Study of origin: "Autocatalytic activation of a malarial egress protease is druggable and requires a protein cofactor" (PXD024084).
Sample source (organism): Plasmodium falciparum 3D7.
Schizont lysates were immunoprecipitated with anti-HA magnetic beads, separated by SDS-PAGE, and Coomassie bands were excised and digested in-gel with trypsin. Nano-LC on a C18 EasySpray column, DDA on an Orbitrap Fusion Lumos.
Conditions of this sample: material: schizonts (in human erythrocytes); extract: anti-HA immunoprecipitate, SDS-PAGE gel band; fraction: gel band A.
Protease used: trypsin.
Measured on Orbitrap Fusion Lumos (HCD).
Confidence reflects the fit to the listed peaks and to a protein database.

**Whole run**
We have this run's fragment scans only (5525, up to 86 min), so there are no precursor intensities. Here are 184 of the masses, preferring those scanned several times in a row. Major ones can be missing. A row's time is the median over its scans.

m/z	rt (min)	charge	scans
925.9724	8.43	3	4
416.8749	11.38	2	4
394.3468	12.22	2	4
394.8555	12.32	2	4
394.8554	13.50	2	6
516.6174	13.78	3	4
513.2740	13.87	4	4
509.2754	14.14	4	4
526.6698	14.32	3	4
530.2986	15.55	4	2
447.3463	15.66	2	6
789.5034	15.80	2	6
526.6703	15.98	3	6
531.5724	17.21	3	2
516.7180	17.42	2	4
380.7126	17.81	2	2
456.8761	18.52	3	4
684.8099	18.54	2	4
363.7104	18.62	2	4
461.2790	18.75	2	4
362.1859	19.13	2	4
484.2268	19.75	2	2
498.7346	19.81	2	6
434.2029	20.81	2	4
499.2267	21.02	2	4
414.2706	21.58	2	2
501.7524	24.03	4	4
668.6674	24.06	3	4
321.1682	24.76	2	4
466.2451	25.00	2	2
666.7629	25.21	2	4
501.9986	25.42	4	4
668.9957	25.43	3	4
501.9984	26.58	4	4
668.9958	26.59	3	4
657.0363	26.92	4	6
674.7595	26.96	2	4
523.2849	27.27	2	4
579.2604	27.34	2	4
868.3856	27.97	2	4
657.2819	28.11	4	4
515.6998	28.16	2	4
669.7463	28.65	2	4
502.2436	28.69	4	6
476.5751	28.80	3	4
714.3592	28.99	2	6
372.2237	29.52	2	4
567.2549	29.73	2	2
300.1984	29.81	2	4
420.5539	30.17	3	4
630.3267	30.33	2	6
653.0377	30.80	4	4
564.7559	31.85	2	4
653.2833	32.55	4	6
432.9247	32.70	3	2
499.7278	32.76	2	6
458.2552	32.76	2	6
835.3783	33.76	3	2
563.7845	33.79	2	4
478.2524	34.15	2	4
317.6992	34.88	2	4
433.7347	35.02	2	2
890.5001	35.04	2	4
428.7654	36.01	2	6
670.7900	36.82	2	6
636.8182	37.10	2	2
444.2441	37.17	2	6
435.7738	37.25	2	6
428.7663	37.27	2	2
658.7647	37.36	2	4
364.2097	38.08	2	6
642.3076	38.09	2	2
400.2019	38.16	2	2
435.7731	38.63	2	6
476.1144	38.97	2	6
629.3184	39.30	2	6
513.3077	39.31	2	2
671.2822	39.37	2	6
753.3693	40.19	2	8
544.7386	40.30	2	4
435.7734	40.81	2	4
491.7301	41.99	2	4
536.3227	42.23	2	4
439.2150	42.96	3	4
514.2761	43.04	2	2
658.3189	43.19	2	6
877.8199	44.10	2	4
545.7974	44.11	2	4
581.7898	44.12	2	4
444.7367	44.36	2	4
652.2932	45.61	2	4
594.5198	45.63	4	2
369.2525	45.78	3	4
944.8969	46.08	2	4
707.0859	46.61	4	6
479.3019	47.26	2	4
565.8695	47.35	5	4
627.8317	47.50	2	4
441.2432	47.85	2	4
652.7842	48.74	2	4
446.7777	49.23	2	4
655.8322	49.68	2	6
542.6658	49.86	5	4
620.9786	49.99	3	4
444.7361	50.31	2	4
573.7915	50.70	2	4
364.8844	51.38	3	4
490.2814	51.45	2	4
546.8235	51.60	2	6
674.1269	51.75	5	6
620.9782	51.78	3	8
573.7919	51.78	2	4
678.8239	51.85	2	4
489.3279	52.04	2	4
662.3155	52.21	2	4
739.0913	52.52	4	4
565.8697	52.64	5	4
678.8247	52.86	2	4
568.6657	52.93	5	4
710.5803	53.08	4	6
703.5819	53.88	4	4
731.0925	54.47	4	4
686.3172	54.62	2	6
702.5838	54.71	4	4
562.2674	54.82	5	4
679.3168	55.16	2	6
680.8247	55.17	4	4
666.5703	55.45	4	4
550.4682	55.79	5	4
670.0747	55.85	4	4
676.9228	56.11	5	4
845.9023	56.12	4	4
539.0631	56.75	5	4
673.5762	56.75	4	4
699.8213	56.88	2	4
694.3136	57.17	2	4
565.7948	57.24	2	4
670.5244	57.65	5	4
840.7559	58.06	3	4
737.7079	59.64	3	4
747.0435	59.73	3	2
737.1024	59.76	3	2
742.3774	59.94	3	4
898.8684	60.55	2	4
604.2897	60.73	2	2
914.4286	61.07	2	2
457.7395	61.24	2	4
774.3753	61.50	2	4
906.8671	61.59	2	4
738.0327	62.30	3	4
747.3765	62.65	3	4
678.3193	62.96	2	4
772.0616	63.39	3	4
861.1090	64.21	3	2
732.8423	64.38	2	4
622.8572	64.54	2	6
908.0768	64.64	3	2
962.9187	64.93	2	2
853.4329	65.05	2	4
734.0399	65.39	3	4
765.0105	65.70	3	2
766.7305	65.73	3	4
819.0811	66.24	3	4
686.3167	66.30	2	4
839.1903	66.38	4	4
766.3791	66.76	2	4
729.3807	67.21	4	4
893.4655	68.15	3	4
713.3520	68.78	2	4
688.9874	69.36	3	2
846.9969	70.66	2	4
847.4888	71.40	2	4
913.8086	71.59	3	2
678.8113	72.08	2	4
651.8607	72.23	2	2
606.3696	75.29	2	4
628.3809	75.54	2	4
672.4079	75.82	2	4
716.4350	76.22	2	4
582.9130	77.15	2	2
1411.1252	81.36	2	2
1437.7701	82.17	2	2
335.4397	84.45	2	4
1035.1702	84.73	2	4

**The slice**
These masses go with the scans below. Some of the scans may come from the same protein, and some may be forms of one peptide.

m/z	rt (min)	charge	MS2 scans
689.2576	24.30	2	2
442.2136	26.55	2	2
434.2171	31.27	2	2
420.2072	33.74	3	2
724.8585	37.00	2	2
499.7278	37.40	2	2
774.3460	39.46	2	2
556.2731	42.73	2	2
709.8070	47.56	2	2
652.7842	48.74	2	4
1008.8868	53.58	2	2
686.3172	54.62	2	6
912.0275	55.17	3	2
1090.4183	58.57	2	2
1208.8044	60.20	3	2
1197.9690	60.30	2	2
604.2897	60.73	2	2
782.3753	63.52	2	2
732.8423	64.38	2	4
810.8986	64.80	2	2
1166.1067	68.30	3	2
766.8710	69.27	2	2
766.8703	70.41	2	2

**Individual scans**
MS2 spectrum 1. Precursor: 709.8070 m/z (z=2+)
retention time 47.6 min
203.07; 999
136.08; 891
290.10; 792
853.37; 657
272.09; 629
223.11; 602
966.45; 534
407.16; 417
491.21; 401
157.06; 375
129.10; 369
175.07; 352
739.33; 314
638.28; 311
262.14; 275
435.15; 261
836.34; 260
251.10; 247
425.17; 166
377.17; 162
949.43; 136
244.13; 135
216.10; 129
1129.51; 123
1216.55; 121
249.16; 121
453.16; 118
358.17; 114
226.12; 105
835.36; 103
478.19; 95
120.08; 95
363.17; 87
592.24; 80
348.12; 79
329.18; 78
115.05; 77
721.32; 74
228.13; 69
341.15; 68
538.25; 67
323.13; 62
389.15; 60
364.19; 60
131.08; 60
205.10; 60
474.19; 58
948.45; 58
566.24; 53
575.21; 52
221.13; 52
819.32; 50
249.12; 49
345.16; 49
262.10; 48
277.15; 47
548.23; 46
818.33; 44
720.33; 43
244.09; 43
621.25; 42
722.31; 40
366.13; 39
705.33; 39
Matched peaks:
120.08: Imm-F
136.08: Imm-Y
175.07: a2
203.07: b2
216.10: NT internal
221.13: TF-CO internal
223.11: SY-CO internal
228.13: LN internal
244.13: y2-H2O
249.12: TF internal
249.16: YL-CO internal
251.10: SY internal
262.10: a3
262.14: y2
272.09: b3-H2O
277.15: YL internal
290.10: b3
329.18: LNT internal
345.16: NTF-H2O internal
348.12: DSY-H2O internal
358.17: NDK internal
363.17: NTF internal
364.19: SYL internal
366.13: DSY internal
377.17: y3
425.17: a4
435.15: b4-H2O
453.16: b4
474.19: y4-NH3
478.19: TFND internal
491.21: y4
548.23: b5-H2O
621.25: y5-NH3
638.28: y5
721.32: y6-H2O
722.31: y6-NH3
739.33: y6
835.36: y7-H2O
836.34: y7-NH3
853.37: y7
948.45: y8-H2O
949.43: y8-NH3
966.45: y8
1129.51: y9
1216.55: y10
Top hit: SDSYLNTFNDKD (prob. 99%)

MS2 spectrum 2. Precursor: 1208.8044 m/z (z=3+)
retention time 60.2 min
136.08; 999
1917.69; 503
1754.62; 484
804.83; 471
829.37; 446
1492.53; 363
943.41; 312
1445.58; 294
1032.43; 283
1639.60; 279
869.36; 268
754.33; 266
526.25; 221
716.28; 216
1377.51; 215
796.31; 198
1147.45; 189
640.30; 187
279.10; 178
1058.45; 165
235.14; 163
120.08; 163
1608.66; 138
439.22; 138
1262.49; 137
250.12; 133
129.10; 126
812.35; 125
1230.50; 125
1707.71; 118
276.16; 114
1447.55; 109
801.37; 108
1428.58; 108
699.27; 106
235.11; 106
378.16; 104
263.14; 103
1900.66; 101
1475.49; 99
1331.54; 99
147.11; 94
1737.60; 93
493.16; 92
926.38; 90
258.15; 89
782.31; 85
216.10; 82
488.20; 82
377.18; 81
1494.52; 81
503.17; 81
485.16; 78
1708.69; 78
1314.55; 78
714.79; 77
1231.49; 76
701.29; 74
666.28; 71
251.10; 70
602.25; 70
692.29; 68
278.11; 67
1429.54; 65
Matched peaks:
120.08: Imm-F
129.10: y1-H2O
136.08: Imm-Y
147.11: y1
216.10: TN internal
235.14: YV-CO internal
250.12: NY-CO internal
251.10: SY internal
258.15: y2-H2O
263.14: YV internal
276.16: y2
278.11: NY internal
279.10: YD internal
377.18: NYV internal
439.22: y3
488.20: b4
526.25: y4
602.25: b5
640.30: y5
666.28: b12 2+
699.27: b6-NH3
714.79: b13-NH3 2+
716.28: b6
754.33: y6
796.31: b14-NH3 2+
801.37: a7
804.83: b14 2+
812.35: b7-NH3
829.37: b7
869.36: y7
926.38: b8-NH3
943.41: b8
1032.43: y8
1058.45: b9
1147.45: y9
1230.50: b11
1262.49: y10
1331.54: b12
1377.51: y11
1428.58: b13-NH3
1445.58: b13
1475.49: y12-NH3
1492.53: y12
1608.66: b14
1639.60: y13
1707.71: b15
1737.60: y14-NH3
1754.62: y14
1900.66: y15-NH3
1917.69: y15
Top hit: KDDENNINN(deam)GDTNYVYDFDDDDYDNNSYEK (prob. 98%)

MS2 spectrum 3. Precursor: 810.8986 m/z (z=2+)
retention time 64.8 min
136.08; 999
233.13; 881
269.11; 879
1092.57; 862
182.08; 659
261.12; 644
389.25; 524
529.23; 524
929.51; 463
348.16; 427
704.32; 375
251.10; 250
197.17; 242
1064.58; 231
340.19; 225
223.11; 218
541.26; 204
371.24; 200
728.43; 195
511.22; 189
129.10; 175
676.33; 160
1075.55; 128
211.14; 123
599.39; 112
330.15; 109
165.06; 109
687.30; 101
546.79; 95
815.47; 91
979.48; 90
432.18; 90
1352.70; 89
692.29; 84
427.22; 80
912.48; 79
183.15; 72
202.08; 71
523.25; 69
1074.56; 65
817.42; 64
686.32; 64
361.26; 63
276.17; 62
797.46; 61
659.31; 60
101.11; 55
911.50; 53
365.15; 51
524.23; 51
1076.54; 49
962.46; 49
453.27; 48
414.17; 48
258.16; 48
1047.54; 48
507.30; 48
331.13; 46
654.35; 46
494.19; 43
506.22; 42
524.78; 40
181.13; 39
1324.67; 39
Matched peaks:
101.11: a1
136.08: Imm-Y
182.08: y1
183.15: LP-CO internal
202.08: SN internal
211.14: LP internal
233.13: YP-CO internal
251.10: y2-H2O
258.16: b2-H2O
261.12: YP internal
269.11: y2
276.17: b2
330.15: PYS-H2O internal
331.13: ESN internal
340.19: PLE internal
348.16: PYS internal
361.26: a3
365.15: SNY internal
371.24: b3-H2O
389.25: b3
414.17: y3-H2O
427.22: PLES internal
432.18: y3
453.27: LPLE internal
494.19: ESNY internal
511.22: y4-H2O
529.23: y4
541.26: PLESN internal
546.79: b9 2+
599.39: b5
692.29: y5
704.32: PLESNY internal
728.43: b6
797.46: b7-H2O
815.47: b7
911.50: b8-H2O
912.48: b8-NH3
929.51: b8
1064.58: a9
1074.56: b9-H2O
1075.55: b9-NH3
1092.57: b9
1352.70: b11
Top hit: KFLPLESNYPYSY (prob. 99%)

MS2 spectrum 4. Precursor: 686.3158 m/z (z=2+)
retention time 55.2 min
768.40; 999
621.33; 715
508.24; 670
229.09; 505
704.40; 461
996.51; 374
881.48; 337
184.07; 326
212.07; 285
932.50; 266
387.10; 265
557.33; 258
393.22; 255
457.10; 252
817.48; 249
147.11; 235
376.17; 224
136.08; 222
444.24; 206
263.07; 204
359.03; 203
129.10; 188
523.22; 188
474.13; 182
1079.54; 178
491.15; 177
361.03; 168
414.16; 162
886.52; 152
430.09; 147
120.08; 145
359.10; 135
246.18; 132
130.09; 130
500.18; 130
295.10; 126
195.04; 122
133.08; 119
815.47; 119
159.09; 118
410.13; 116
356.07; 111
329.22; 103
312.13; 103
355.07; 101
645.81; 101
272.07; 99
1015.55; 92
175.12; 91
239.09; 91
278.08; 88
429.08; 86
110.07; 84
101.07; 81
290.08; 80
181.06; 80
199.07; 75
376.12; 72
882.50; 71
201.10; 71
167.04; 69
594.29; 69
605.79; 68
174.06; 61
Matched peaks:
120.08: Imm-F
129.10: y1-H2O
130.09: y1-NH3
147.11: y1
201.10: a2
212.07: b2-NH3
229.09: b2
246.18: y2
263.07: M(ox)D internal
312.13: b3-CH4SO
329.22: y3-CH4SO
359.10: b3-NH3
376.12: b3
393.22: y3
444.24: y4-CH4SO
474.13: b4-NH3
491.15: b4
508.24: y4
523.22: M(ox)DLF internal
557.33: y5-CH4SO
621.33: y5
704.40: y6-CH4SO
768.40: y6
817.48: y7-CH4SO
881.48: y7
932.50: y8-CH4SO
996.51: y8
Top hit: NNM(ox)DLFIDM(ox)VK (prob. 99%)

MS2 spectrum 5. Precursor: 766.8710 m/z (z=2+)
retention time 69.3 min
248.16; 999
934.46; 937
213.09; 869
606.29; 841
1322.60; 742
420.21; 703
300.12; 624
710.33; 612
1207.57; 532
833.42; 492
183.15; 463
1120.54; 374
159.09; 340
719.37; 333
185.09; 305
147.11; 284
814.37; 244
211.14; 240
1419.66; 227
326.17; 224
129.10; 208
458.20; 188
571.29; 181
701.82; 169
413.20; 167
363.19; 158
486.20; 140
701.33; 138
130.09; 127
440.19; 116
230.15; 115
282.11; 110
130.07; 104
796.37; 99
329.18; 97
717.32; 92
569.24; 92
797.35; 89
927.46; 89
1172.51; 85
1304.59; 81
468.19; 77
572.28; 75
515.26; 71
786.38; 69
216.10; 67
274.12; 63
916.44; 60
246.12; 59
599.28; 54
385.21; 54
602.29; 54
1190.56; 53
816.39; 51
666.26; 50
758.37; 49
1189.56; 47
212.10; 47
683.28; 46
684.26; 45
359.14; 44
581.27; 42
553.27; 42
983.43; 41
Matched peaks:
129.10: y1-H2O
130.09: y1-NH3
147.11: y1
159.09: Imm-W
183.15: a2
185.09: PN(deam)-CO internal
211.14: b2
213.09: PN(deam) internal
216.10: TN internal
230.15: y2-H2O
246.12: SW-CO internal
248.16: y2
274.12: SW internal
282.11: PN(deam)S-H2O internal
300.12: PN(deam)S internal
326.17: b3
329.18: TNL internal
359.14: WGD internal
363.19: y3
385.21: a4
413.20: b4
420.21: y4
486.20: PN(deam)SW internal
515.26: WTNL internal
571.29: a5
581.27: b5-H2O
599.28: b5
606.29: y5
701.33: y12-H2O 2+
701.82: y12-NH3 2+
710.33: y12 2+
719.37: y6
786.38: a7
796.37: b7-H2O
797.35: b7-NH3
814.37: b7
816.39: y7-NH3
833.42: y7
927.46: b8
934.46: y8
1120.54: y9
1189.56: y10-H2O
1190.56: y10-NH3
1207.57: y10
1304.59: y11-H2O
1322.60: y11
1419.66: y12
Top hit: LPN(deam)SWTNLWGDTK (prob. 99%)

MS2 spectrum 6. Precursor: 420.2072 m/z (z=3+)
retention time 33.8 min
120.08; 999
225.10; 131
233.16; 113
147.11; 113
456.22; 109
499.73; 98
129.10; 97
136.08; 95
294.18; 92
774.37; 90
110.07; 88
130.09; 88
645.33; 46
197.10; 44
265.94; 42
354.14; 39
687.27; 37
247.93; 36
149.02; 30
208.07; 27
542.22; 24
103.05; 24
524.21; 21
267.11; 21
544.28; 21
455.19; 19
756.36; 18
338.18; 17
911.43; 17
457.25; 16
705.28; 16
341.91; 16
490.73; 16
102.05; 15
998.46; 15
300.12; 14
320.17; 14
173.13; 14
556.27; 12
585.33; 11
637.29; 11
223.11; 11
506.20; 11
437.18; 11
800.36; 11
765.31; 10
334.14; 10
Matched peaks:
102.05: Imm-E
110.07: Imm-H
120.08: Imm-F
129.10: y1-H2O
130.09: y1-NH3
136.08: Imm-Y
147.11: y1
197.10: SH-CO internal
225.10: SH internal
233.16: a2
267.11: HE internal
294.18: y2
320.17: ISH-H2O internal
338.18: ISH internal
354.14: SHE internal
455.19: SHET internal
456.22: y7 2+
490.73: y8-H2O 2+
499.73: y8 2+
544.28: y4
556.27: y9 2+
645.33: y5
756.36: y6-H2O
774.37: y6
911.43: y7
998.46: y8
Top hit: FISHETSYFK (prob. 99%)

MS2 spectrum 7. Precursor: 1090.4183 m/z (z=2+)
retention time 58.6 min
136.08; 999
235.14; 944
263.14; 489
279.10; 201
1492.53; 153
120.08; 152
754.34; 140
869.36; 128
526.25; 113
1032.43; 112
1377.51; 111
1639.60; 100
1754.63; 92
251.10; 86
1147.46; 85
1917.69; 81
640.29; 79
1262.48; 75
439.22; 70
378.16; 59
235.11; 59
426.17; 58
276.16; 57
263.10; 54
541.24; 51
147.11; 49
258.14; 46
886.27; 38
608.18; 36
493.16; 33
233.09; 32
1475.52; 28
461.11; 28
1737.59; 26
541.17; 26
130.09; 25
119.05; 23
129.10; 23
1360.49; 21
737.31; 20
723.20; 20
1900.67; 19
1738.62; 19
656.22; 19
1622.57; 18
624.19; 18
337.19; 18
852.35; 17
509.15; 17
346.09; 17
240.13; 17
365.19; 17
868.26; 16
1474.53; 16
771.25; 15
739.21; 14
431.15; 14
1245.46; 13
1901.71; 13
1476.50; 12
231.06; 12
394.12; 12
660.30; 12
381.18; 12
Compared with scan 2, this peptide measures about 1444.57 Da lighter. The peaks in common include scan 2's y8, y9, y10, y11, y12, y13, y14 and y15. Shifted by that mass: that scan's b15 to 263.14 (b2 here).
Matched peaks:
120.08: Imm-F
129.10: y1-H2O
130.09: y1-NH3
136.08: Imm-Y
147.11: y1
231.06: DD internal
233.09: SY-H2O internal
235.11: DF-CO internal
235.14: a2
251.10: SY internal
258.14: y2-H2O
263.10: DF internal
263.14: b2
276.16: y2
279.10: YD internal
346.09: DDD internal
394.12: DDY internal
426.17: YDF internal
431.15: DNNS internal
439.22: y3
461.11: DDDD internal
493.16: DFDD internal
509.15: DDDY internal
526.25: y4
640.29: y5
737.31: y6-NH3
754.34: y6
869.36: y7
1032.43: y8
1147.46: y9
1245.46: y10-NH3
1262.48: y10
1360.49: y11-NH3
1377.51: y11
1474.53: y12-H2O
1475.52: y12-NH3
1492.53: y12
1622.57: y13-NH3
1639.60: y13
1737.59: y14-NH3
1754.63: y14
1900.67: y15-NH3
1917.69: y15
Top hit: YVYDFDDDDYDNNSYEK (prob. 99%)

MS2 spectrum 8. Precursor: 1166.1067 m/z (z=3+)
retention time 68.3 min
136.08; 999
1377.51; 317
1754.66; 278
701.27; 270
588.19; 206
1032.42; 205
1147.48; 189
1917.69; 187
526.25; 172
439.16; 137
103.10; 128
Matched peaks:
136.08: Imm-Y
526.25: y4
588.19: b5
701.27: b6
1032.42: y8
1377.51: y11
1917.69: y15
Top hit: DDENNINN(deam)GDTNYVYDFDDDDYDNNSYEK (prob. 45%); else DDENNINNGDTNYVYDFDDDDYDNNSYEK selected as M+1 (prob. 30%); else DDENNINNGDTN(deam)YVYDFDDDDYDNNSYEK (prob. 10%); else DDENNIN(deam)NGDTNYVYDFDDDDYDNNSYEK (prob. 5%)

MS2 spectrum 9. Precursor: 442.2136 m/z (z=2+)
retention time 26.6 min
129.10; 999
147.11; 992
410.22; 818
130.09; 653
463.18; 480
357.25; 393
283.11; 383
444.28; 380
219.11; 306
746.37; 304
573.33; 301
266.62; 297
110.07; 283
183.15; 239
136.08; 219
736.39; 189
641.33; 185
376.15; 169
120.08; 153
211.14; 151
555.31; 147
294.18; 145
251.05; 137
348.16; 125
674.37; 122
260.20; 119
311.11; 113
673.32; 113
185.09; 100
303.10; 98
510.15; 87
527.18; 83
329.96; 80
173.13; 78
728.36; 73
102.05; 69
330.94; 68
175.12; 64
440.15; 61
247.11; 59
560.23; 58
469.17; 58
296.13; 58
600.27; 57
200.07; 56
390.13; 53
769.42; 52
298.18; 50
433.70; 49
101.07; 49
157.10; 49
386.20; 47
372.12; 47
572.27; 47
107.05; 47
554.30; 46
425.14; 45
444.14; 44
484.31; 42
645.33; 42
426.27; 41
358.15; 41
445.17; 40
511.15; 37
Matched peaks:
102.05: Imm-E
129.10: y1-H2O
130.09: y1-NH3
136.08: Imm-Y
147.11: y1
247.11: b2-CH4SO
260.20: y2
283.11: a2
298.18: SPI internal
311.11: b2
357.25: y3
376.15: b3-CH4SO
410.22: p-CH4SO 2+
426.27: y4-H2O
433.70: p-NH3 2+
440.15: b3
444.28: y4
463.18: b4-CH4SO
527.18: b4
555.31: y5-H2O
560.23: b5-CH4SO
573.33: y5
673.32: b6-CH4SO
736.39: y6
Top hit: M(ox)YESPIK (prob. 99%)

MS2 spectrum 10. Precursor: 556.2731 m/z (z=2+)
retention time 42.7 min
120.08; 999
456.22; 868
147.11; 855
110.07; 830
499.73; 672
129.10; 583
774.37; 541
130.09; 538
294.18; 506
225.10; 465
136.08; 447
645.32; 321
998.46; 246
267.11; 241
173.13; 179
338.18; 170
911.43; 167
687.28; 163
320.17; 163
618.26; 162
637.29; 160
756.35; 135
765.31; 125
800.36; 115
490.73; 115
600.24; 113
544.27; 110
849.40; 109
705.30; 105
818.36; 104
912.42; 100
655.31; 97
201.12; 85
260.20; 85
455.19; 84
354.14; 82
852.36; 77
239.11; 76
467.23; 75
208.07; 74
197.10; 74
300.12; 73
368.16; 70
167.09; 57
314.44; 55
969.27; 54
Compared with scan 6, the neutral mass is about 147.07 Da lighter. Shared peaks include scan 6's y2, y4, y5, y6, y7, y7 2+, y8 and y8 2+.
Matched peaks:
110.07: Imm-H
120.08: Imm-F
129.10: y1-H2O
130.09: y1-NH3
136.08: Imm-Y
147.11: y1
173.13: a2
197.10: SH-CO internal
201.12: b2
225.10: SH internal
239.11: HE-CO internal
267.11: HE internal
294.18: y2
320.17: b3-H2O
338.18: b3
354.14: SHE internal
368.16: HET internal
455.19: SHET internal
456.22: y7 2+
467.23: b4
490.73: y8-H2O 2+
499.73: y8 2+
544.27: y4
637.29: b6-H2O
645.32: y5
655.31: b6
756.35: y6-H2O
774.37: y6
800.36: b7-H2O
818.36: b7
911.43: y7
998.46: y8
Top hit: ISHETSYFK (prob. 99%)

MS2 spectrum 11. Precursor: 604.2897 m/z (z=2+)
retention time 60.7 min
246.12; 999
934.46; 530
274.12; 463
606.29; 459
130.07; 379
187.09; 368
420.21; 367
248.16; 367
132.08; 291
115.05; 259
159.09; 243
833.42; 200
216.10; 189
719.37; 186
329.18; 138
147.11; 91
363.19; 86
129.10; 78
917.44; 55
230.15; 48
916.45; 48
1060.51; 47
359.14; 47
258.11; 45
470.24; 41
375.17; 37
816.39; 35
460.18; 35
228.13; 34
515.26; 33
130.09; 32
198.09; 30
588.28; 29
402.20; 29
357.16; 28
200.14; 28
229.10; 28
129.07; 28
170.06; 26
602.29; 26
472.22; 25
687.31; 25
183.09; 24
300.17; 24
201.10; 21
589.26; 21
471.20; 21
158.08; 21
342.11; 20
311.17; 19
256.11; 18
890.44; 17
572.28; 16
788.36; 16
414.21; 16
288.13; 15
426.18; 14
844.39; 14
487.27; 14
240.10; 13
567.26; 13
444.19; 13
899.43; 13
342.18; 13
Against scan 5, this peptide measures about 325.16 Da lighter. Recurring here: scan 5's y1, y2, y3, y4, y5, y6, y7 and y8. Shifted by that mass: scan 5's b5 to 274.12 (b2 here), b8 to 602.29 (b5 here).
Matched peaks:
129.10: y1-H2O
130.09: y1-NH3
147.11: y1
159.09: Imm-W
198.09: TN-H2O internal
200.14: NL-CO internal
216.10: TN internal
228.13: NL internal
230.15: y2-H2O
246.12: a2
248.16: y2
256.11: b2-H2O
274.12: b2
288.13: WT internal
300.17: LW internal
311.17: TNL-H2O internal
329.18: TNL internal
357.16: b3-H2O
359.14: WGD internal
363.19: y3
375.17: b3
402.20: y4-H2O
414.21: NLW internal
420.21: y4
460.18: WGDT internal
471.20: b4-H2O
472.22: LWGD internal
515.26: WTNL internal
588.28: y5-H2O
589.26: y5-NH3
602.29: b5
606.29: y5
719.37: y6
816.39: y7-NH3
833.42: y7
916.45: y8-H2O
917.44: y8-NH3
934.46: y8
Top hit: SWTNLWGDTK (prob. 99%)

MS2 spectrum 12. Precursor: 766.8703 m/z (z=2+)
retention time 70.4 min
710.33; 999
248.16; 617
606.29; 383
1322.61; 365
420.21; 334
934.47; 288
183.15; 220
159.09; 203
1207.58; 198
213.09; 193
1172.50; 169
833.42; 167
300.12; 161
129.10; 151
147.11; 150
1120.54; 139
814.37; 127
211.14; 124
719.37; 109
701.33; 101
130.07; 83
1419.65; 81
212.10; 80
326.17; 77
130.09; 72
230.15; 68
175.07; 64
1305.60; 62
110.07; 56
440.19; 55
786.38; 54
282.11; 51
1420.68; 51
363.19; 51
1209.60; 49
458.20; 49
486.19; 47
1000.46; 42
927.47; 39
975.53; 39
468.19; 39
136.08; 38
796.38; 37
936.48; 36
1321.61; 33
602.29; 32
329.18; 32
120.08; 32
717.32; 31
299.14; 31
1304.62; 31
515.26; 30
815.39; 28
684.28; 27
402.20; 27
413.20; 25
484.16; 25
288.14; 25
Same precursor as scan 5. Shared peaks include that scan's y6, y7, y8, y9, y10, y11, y12 and y12 2+.
Matched peaks:
129.10: y1-H2O
130.09: y1-NH3
147.11: y1
159.09: Imm-W
183.15: a2
211.14: b2
213.09: PN(deam) internal
230.15: y2-H2O
248.16: y2
282.11: PN(deam)S-H2O internal
288.14: WT internal
300.12: PN(deam)S internal
326.17: b3
329.18: TNL internal
363.19: y3
402.20: y4-H2O
420.21: y4
486.19: PN(deam)SW internal
515.26: WTNL internal
606.29: y5
701.33: y12-H2O 2+
710.33: y12 2+
719.37: y6
786.38: a7
814.37: b7
833.42: y7
934.47: y8
1120.54: y9
1207.58: y10
1322.61: y11
1419.65: y12
Top hit: LPN(deam)SWTNLWGDTK (prob. 99%)

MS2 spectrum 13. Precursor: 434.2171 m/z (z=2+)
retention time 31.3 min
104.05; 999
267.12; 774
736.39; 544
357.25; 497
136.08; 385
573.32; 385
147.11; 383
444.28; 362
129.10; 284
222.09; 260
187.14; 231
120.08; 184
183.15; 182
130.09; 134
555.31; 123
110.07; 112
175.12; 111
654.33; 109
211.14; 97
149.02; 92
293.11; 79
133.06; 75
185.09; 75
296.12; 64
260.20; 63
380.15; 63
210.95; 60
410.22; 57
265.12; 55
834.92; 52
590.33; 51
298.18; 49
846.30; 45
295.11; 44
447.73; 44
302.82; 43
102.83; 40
Relative to scan 9, the neutral mass is about 15.99 Da lighter. Shared peaks include scan 9's y1, y2, y3, y4, y5 and y6. Moved by the same mass: that scan's b2 to 295.11.
Matched peaks:
104.05: Imm-M
129.10: y1-H2O
130.09: y1-NH3
136.08: Imm-Y
147.11: y1
183.15: PI-CO internal
185.09: SP internal
211.14: PI internal
260.20: y2
265.12: YE-CO internal
267.12: a2
293.11: YE internal
295.11: b2
298.18: SPI internal
357.25: y3
444.28: y4
555.31: y5-H2O
573.32: y5
736.39: y6
Top hit: MYESPIK (prob. 99%)

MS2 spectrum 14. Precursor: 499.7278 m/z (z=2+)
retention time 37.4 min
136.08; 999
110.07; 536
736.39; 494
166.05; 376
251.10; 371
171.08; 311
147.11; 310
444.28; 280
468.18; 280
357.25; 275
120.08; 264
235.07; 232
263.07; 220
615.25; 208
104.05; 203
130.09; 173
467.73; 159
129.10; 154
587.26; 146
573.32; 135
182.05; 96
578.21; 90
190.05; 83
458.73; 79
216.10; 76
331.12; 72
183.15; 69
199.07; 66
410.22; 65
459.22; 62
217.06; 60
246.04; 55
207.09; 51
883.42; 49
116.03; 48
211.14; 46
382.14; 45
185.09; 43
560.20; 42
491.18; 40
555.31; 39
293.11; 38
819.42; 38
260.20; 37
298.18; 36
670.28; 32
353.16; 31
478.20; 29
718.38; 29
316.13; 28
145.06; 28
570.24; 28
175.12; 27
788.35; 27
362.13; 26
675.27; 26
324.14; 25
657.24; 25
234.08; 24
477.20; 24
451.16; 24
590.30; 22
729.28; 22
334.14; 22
Against scan 9, the neutral mass is about 115.03 Da heavier. The peaks in common include that scan's y1, y2, y3, y4, y5 and y6.
Matched peaks:
104.05: Imm-M
129.10: y1-H2O
130.09: y1-NH3
136.08: Imm-Y
147.11: y1
183.15: PI-CO internal
185.09: SP internal
199.07: b2-CH4SO
211.14: PI internal
235.07: a2
260.20: y2
263.07: b2
293.11: YE internal
298.18: SPI internal
357.25: y3
362.13: b3-CH4SO
444.28: y4
467.73: p-CH4SO 2+
477.20: YESP internal
491.18: b4-CH4SO
555.31: y5-H2O
573.32: y5
578.21: b5-CH4SO
675.27: b6-CH4SO
718.38: y6-H2O
736.39: y6
788.35: b7-CH4SO
819.42: y7-CH4SO
883.42: y7
Top hit: DM(ox)YESPIK (prob. 99%)

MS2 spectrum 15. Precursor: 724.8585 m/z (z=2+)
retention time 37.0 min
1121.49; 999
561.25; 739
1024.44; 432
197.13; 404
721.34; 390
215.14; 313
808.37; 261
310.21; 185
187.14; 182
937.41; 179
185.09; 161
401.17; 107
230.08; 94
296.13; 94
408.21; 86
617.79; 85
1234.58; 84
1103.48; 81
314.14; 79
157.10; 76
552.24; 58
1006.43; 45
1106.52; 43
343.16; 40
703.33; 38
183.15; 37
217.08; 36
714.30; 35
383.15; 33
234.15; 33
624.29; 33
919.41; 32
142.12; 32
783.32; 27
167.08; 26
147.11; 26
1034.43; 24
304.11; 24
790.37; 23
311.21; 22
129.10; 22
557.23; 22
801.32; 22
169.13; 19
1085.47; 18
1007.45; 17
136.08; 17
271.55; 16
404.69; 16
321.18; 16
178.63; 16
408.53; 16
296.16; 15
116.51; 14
Matched peaks:
129.10: y1-H2O
147.11: y1
157.10: PS-CO internal
167.08: PS-H2O internal
185.09: PS internal
187.14: a2
197.13: b2-H2O
215.14: b2
217.08: SE internal
234.15: y2
296.13: PSE-H2O internal
304.11: SES internal
310.21: b3-H2O
314.14: PSE internal
321.18: y3
401.17: PSES internal
404.69: y8 2+
408.21: y4
552.24: y11-H2O 2+
561.25: y11 2+
617.79: y12 2+
703.33: y7-H2O
721.34: y7
808.37: y8
937.41: y9
1006.43: y10-H2O
1024.44: y10
1103.48: y11-H2O
1121.49: y11
1234.58: y12
Top hit: LTLPSESPSESSSK (prob. 99%)

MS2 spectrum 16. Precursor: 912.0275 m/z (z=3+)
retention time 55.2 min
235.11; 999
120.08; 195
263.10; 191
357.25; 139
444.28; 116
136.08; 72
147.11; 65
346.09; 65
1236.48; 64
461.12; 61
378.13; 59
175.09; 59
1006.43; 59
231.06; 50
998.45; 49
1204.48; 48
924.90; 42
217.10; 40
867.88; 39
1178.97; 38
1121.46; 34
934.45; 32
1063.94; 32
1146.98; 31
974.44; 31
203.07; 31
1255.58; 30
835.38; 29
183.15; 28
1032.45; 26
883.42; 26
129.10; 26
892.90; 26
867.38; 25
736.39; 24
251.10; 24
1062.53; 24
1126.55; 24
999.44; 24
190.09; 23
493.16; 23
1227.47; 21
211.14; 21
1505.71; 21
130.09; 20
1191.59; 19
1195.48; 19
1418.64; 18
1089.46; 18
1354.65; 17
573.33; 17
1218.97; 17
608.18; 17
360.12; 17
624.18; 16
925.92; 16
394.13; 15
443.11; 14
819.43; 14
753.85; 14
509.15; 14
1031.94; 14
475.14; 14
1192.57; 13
Compared with scan 14, the neutral mass is about 1735.62 Da heavier. The peaks in common include scan 14's y1, y3, y4, y5, y6 and y7.
Matched peaks:
120.08: Imm-F
129.10: y1-H2O
130.09: y1-NH3
136.08: Imm-Y
147.11: y1
183.15: PI-CO internal
203.07: DD-CO internal
211.14: PI internal
231.06: DD internal
235.11: a2
251.10: SY internal
263.10: b2
346.09: DDD internal
357.25: y3
360.12: b3-H2O
378.13: b3
444.28: y4
461.12: DDDD internal
475.14: b4-H2O
493.16: b4
573.33: y5
608.18: b5
736.39: y6
867.38: y14 2+
867.88: y14 2+ M+1
883.42: y7
892.90: y15-CH4SO 2+
924.90: y15 2+
934.45: y8-CH4SO
998.45: y8
1006.43: y16 2+
1031.94: y17-CH4SO 2+
1032.45: y17-CH4SO 2+ M+1
1063.94: y17 2+
1089.46: y18-CH4SO 2+
1121.46: y18 2+
1126.55: y9
1146.98: y19-CH4SO 2+
1178.97: y19 2+
1191.59: y10-CH4SO
1204.48: y20-CH4SO 2+
1227.47: y20-H2O 2+
1236.48: y20 2+
1255.58: y10
1354.65: y11-CH4SO
1418.64: y11
Top hit: DFDDDDYDNNSYEKDM(ox)YESPIK (prob. 99%)

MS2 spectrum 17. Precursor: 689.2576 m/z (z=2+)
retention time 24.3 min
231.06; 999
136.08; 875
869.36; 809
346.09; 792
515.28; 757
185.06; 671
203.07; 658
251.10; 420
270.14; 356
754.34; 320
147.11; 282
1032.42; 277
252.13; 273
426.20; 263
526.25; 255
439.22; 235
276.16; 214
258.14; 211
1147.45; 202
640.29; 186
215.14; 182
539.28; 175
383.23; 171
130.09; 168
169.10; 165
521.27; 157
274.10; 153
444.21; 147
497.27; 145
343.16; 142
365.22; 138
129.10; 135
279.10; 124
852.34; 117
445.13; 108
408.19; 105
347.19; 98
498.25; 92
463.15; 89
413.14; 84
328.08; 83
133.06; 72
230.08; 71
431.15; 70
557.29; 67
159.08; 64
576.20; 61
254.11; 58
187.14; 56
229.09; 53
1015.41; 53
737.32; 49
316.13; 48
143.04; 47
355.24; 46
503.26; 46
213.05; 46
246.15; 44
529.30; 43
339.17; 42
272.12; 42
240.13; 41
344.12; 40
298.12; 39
Relative to scan 7, the neutral mass is about 802.32 Da lighter. Shared peaks include scan 7's y2, y3, y4, y5, y6, y7, y8 and y9.
Matched peaks:
129.10: y1-H2O
130.09: y1-NH3
136.08: Imm-Y
147.11: y1
203.07: a2
213.05: b2-H2O
229.09: NN internal
230.08: DN internal
231.06: b2
251.10: SY internal
258.14: y2-H2O
276.16: y2
279.10: DY internal
298.12: NNS-H2O internal
316.13: NNS internal
328.08: b3-H2O
344.12: DNN internal
346.09: b3
431.15: DNNS internal
439.22: y3
526.25: y4
640.29: y5
737.32: y6-NH3
754.34: y6
852.34: y7-NH3
869.36: y7
1015.41: y8-NH3
1032.42: y8
1147.45: y9
Top hit: DDDYDNNSYEK (prob. 99%)

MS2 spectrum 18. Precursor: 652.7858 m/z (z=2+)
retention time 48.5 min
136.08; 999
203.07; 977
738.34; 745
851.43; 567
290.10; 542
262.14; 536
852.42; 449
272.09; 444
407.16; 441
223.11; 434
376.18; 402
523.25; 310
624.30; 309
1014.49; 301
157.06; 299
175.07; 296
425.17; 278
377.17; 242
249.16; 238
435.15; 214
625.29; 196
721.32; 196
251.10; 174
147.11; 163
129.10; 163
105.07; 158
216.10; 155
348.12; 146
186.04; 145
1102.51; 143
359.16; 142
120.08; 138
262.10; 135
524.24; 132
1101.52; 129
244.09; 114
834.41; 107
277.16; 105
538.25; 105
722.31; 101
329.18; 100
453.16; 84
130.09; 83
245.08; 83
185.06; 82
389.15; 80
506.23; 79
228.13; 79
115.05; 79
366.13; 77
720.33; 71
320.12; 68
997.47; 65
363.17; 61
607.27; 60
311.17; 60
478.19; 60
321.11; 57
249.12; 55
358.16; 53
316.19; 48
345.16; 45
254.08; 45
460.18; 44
Matched peaks:
120.08: Imm-F
129.10: y1-H2O
130.09: y1-NH3
136.08: Imm-Y
147.11: y1
175.07: a2
185.06: b2-H2O
203.07: b2
216.10: NT internal
223.11: SY-CO internal
228.13: LN internal
249.12: TF internal
249.16: YL-CO internal
251.10: SY internal
262.10: a3
262.14: y2
272.09: b3-H2O
277.16: YL internal
290.10: b3
311.17: LNT-H2O internal
329.18: LNT internal
345.16: NTF-H2O internal
348.12: DSY-H2O internal
359.16: y3-NH3
363.17: NTF internal
366.13: DSY internal
376.18: y3
425.17: a4
435.15: b4-H2O
453.16: b4
478.19: TFND internal
506.23: y4-NH3
523.25: y4
607.27: y5-NH3
624.30: y5
720.33: y6-H2O
721.32: y6-NH3
738.34: y6
834.41: y7-NH3
851.43: y7
997.47: y8-NH3
1014.49: y8
1101.52: y9
Top hit: SDSYLNTFNDK selected as M+1 (prob. 85%); else other (prob. 15%)

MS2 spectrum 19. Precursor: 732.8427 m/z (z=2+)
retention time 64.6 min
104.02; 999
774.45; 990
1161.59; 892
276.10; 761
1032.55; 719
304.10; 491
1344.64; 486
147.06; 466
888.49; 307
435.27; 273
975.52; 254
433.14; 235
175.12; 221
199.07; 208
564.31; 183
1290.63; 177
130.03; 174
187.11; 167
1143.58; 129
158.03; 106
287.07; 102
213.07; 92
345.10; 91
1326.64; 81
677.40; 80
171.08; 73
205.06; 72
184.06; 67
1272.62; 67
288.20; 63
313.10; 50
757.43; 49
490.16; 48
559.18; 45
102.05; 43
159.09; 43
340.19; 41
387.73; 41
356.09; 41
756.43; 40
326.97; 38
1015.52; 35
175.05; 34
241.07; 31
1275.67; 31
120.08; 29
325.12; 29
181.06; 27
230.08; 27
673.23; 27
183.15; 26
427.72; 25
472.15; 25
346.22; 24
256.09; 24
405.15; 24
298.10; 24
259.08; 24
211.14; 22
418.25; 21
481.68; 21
Matched peaks:
102.05: Imm-E
120.08: Imm-F
147.06: a1
175.12: y1
183.15: PL-CO internal
211.14: PL internal
276.10: a2
288.20: y2
304.10: b2
340.19: PLE internal
387.73: y6 2+
405.15: a3
418.25: y3-NH3
433.14: b3
435.27: y3
472.15: b4-H2O
490.16: b4
559.18: b5-H2O
564.31: y4
673.23: b6-H2O
677.40: y5
757.43: y6-NH3
774.45: y6
888.49: y7
975.52: y8
1015.52: y9-NH3
1032.55: y9
1143.58: y10-H2O
1161.59: y10
1272.62: y11-H2O
1290.63: y11
Top hit: C(pam)EEGSNPLEFLR (prob. 90%)

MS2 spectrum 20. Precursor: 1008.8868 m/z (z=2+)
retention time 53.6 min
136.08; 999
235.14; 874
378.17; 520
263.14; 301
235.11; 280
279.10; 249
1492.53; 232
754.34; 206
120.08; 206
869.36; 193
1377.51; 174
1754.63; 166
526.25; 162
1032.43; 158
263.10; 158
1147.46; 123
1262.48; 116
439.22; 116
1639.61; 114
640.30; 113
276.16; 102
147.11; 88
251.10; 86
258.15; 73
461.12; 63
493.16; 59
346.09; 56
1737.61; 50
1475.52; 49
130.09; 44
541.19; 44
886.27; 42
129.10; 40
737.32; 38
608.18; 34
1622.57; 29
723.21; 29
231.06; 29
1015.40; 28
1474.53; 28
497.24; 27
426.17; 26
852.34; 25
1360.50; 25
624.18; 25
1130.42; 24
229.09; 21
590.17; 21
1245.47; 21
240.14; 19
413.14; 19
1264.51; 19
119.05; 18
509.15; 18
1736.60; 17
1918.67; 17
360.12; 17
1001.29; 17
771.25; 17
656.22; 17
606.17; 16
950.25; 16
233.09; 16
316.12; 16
Compared with scan 7, the neutral mass is about 163.06 Da lighter. The peaks in common include scan 7's y7, y8, y9, y10, y11, y12, y13 and y14.
Matched peaks:
120.08: Imm-F
129.10: y1-H2O
130.09: y1-NH3
136.08: Imm-Y
147.11: y1
229.09: NN internal
231.06: DD internal
233.09: SY-H2O internal
235.11: DF-CO internal
235.14: a2
251.10: SY internal
258.15: y2-H2O
263.10: DF internal
263.14: b2
276.16: y2
279.10: YD internal
316.12: NNS internal
346.09: DDD internal
378.17: b3
426.17: YDF internal
439.22: y3
461.12: DDDD internal
493.16: DFDD internal
509.15: DDDY internal
526.25: y4
541.19: YDFD internal
640.30: y5
737.32: y6-NH3
754.34: y6
852.34: y7-NH3
869.36: y7
1015.40: y8-NH3
1032.43: y8
1130.42: y9-NH3
1147.46: y9
1262.48: y10
1377.51: y11
1474.53: y12-H2O
1475.52: y12-NH3
1492.53: y12
1622.57: y13-NH3
1639.61: y13
1737.61: y14-NH3
1754.63: y14
Top hit: VYDFDDDDYDNNSYEK (prob. 99%)

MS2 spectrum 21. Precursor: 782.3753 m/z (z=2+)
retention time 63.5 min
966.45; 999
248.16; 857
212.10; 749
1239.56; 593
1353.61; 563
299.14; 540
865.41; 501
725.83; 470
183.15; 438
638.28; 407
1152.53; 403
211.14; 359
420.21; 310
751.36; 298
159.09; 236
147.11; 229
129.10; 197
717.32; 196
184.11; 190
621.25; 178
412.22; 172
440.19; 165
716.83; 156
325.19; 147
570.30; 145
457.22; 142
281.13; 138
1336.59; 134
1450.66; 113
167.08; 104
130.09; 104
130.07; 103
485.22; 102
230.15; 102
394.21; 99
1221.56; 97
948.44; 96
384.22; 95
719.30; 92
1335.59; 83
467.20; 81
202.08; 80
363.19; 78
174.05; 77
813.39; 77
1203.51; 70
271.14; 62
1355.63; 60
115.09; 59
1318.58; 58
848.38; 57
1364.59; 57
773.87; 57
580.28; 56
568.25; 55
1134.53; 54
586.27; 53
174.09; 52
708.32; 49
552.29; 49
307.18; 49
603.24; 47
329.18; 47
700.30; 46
Against scan 5, this peptide measures about 31.01 Da heavier. The peaks in common include that scan's b2, y1, y2, y3 and y4. Shifted by that mass, divided by the ion's charge: scan 5's y11 to 1353.61, y12 to 1450.66, y12 2+ to 725.83.
Matched peaks:
129.10: y1-H2O
130.09: y1-NH3
147.11: y1
159.09: Imm-W
174.09: NS-CO internal
183.15: a2
184.11: PN-CO internal
202.08: NS internal
211.14: b2
212.10: PN internal
230.15: y2-H2O
248.16: y2
281.13: PNS-H2O internal
299.14: PNS internal
307.18: b3-H2O
325.19: b3
329.18: TNL internal
363.19: y3
384.22: a4
394.21: b4-H2O
412.22: b4
420.21: y4
485.22: PNSW internal
568.25: y9-NH3 2+
580.28: b5-H2O
586.27: PNSWT internal
621.25: y5-NH3
638.28: y5
700.30: PNSWTN internal
716.83: y12-H2O 2+
717.32: y12-NH3 2+
725.83: y12 2+
751.36: y6
773.87: p-NH3 2+
813.39: b7
848.38: y7-NH3
865.41: y7
948.44: y8-H2O
966.45: y8
1134.53: y9-H2O
1152.53: y9
1221.56: y10-H2O
1239.56: y10
1335.59: y11-H2O
1336.59: y11-NH3
1353.61: y11
1450.66: y12
Top hit: LPNSWTNLW(diox)GDTK (prob. 90%)

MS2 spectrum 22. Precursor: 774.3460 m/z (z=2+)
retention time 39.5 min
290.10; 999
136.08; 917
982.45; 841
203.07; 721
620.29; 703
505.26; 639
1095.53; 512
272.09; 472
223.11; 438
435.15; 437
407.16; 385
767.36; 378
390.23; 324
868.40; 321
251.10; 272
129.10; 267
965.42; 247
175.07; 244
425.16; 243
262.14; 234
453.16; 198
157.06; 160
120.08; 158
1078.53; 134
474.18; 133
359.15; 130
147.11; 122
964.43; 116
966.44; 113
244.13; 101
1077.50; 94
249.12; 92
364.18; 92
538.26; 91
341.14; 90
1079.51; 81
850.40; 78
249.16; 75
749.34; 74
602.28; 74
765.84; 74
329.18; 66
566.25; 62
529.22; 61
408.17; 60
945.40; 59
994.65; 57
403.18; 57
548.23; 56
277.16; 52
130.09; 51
Compared with scan 1, this peptide measures about 129.08 Da heavier. Shared peaks include scan 1's b2, b3 and b4. Moved by the same mass: scan 1's y4 to 620.29 (y5 here), y5 to 767.36 (y6 here), y6 to 868.40 (y7 here), y7 to 982.45 (y8 here), y8 to 1095.53 (y9 here).
Matched peaks:
120.08: Imm-F
129.10: y1-H2O
130.09: y1-NH3
136.08: Imm-Y
147.11: y1
175.07: a2
203.07: b2
223.11: SY-CO internal
244.13: y2-H2O
249.12: TF internal
249.16: YL-CO internal
251.10: SY internal
262.14: y2
272.09: b3-H2O
277.16: YL internal
290.10: b3
329.18: LNT internal
359.15: N(deam)DK internal
390.23: y3
425.16: a4
435.15: b4-H2O
453.16: b4
474.18: N(deam)DKD internal
505.26: y4
548.23: b5-H2O
566.25: b5
602.28: y5-H2O
620.29: y5
749.34: y6-H2O
767.36: y6
868.40: y7
964.43: y8-H2O
965.42: y8-NH3
982.45: y8
1095.53: y9
Top hit: SDSYLNTFN(deam)DKDK (prob. 99%)

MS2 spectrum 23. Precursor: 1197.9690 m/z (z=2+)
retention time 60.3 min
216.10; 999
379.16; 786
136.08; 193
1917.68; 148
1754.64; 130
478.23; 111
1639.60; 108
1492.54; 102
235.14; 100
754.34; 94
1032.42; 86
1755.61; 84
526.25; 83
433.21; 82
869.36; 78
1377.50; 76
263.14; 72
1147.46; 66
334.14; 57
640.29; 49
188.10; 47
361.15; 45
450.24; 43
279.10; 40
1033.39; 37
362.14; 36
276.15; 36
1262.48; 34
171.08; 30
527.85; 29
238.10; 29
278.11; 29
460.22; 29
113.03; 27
Against scan 7, the neutral mass is about 215.10 Da heavier. The peaks in common include scan 7's y8, y9, y10, y11, y12, y13, y14 and y15. Moved by the same mass: that scan's b2 to 478.23 (b4 here).
Matched peaks:
136.08: Imm-Y
188.10: a2
216.10: b2
235.14: YV-CO internal
263.14: YV internal
276.15: y2
278.11: NY internal
279.10: YD internal
361.15: b3-H2O
362.14: b3-NH3
379.16: b3
450.24: a4
460.22: b4-H2O
478.23: b4
526.25: y4
640.29: y5
754.34: y6
869.36: y7
1032.42: y8
1147.46: y9
1262.48: y10
1377.50: y11
1492.54: y12
1639.60: y13
1754.64: y14
1755.61: b14
1917.68: y15
Top hit: TNYVYDFDDDDYDNNSYEK (prob. 90%)

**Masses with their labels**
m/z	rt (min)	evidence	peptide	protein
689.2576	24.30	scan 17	DDDYDNNSYEK	SERA6
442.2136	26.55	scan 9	M(ox)YESPIK	SERA6
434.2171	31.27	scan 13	MYESPIK	SERA6
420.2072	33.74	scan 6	FISHETSYFK	SERA6
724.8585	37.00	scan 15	LTLPSESPSESSSK	SERA6
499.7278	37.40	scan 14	DM(ox)YESPIK	SERA6
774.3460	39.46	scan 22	SDSYLNTFN(deam)DKDK	SERA6
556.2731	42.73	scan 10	ISHETSYFK	SERA6
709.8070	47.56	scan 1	SDSYLNTFNDKD	SERA6
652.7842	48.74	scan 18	SDSYLNTFNDK selected as M+1	SERA6
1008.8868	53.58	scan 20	VYDFDDDDYDNNSYEK	SERA6
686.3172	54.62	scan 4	NNM(ox)DLFIDM(ox)VK	SERA6
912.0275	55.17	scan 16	DFDDDDYDNNSYEKDM(ox)YESPIK	SERA6
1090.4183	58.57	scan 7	YVYDFDDDDYDNNSYEK	SERA6
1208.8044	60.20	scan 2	KDDENNINN(deam)GDTNYVYDFDDDDYDNNSYEK	SERA6
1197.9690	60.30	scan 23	TNYVYDFDDDDYDNNSYEK	SERA6
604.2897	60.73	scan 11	SWTNLWGDTK	SERA6
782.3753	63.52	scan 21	LPNSWTNLW(diox)GDTK	SERA6
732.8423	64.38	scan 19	C(pam)EEGSNPLEFLR	SERA6
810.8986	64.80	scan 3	KFLPLESNYPYSY	SERA6
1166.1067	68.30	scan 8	DDENNINN(deam)GDTNYVYDFDDDDYDNNSYEK (uncertain)	SERA6
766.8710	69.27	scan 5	LPN(deam)SWTNLWGDTK	SERA6
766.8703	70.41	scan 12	LPN(deam)SWTNLWGDTK	SERA6

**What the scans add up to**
- Scans 1, 2, 3, 4, 5, 6, 7, 8, 9, 10, 11, 12, 13, 14, 15, 16, 17, 18, 19, 20, 21, 22 and 23: 20 peptides of Serine-repeat antigen protein 6 (SERA6, Q9TY96). These scans cover residues 489-515, 549-586, 684-695, 701-713, 723-735 and 751-771 of its 1031 residues.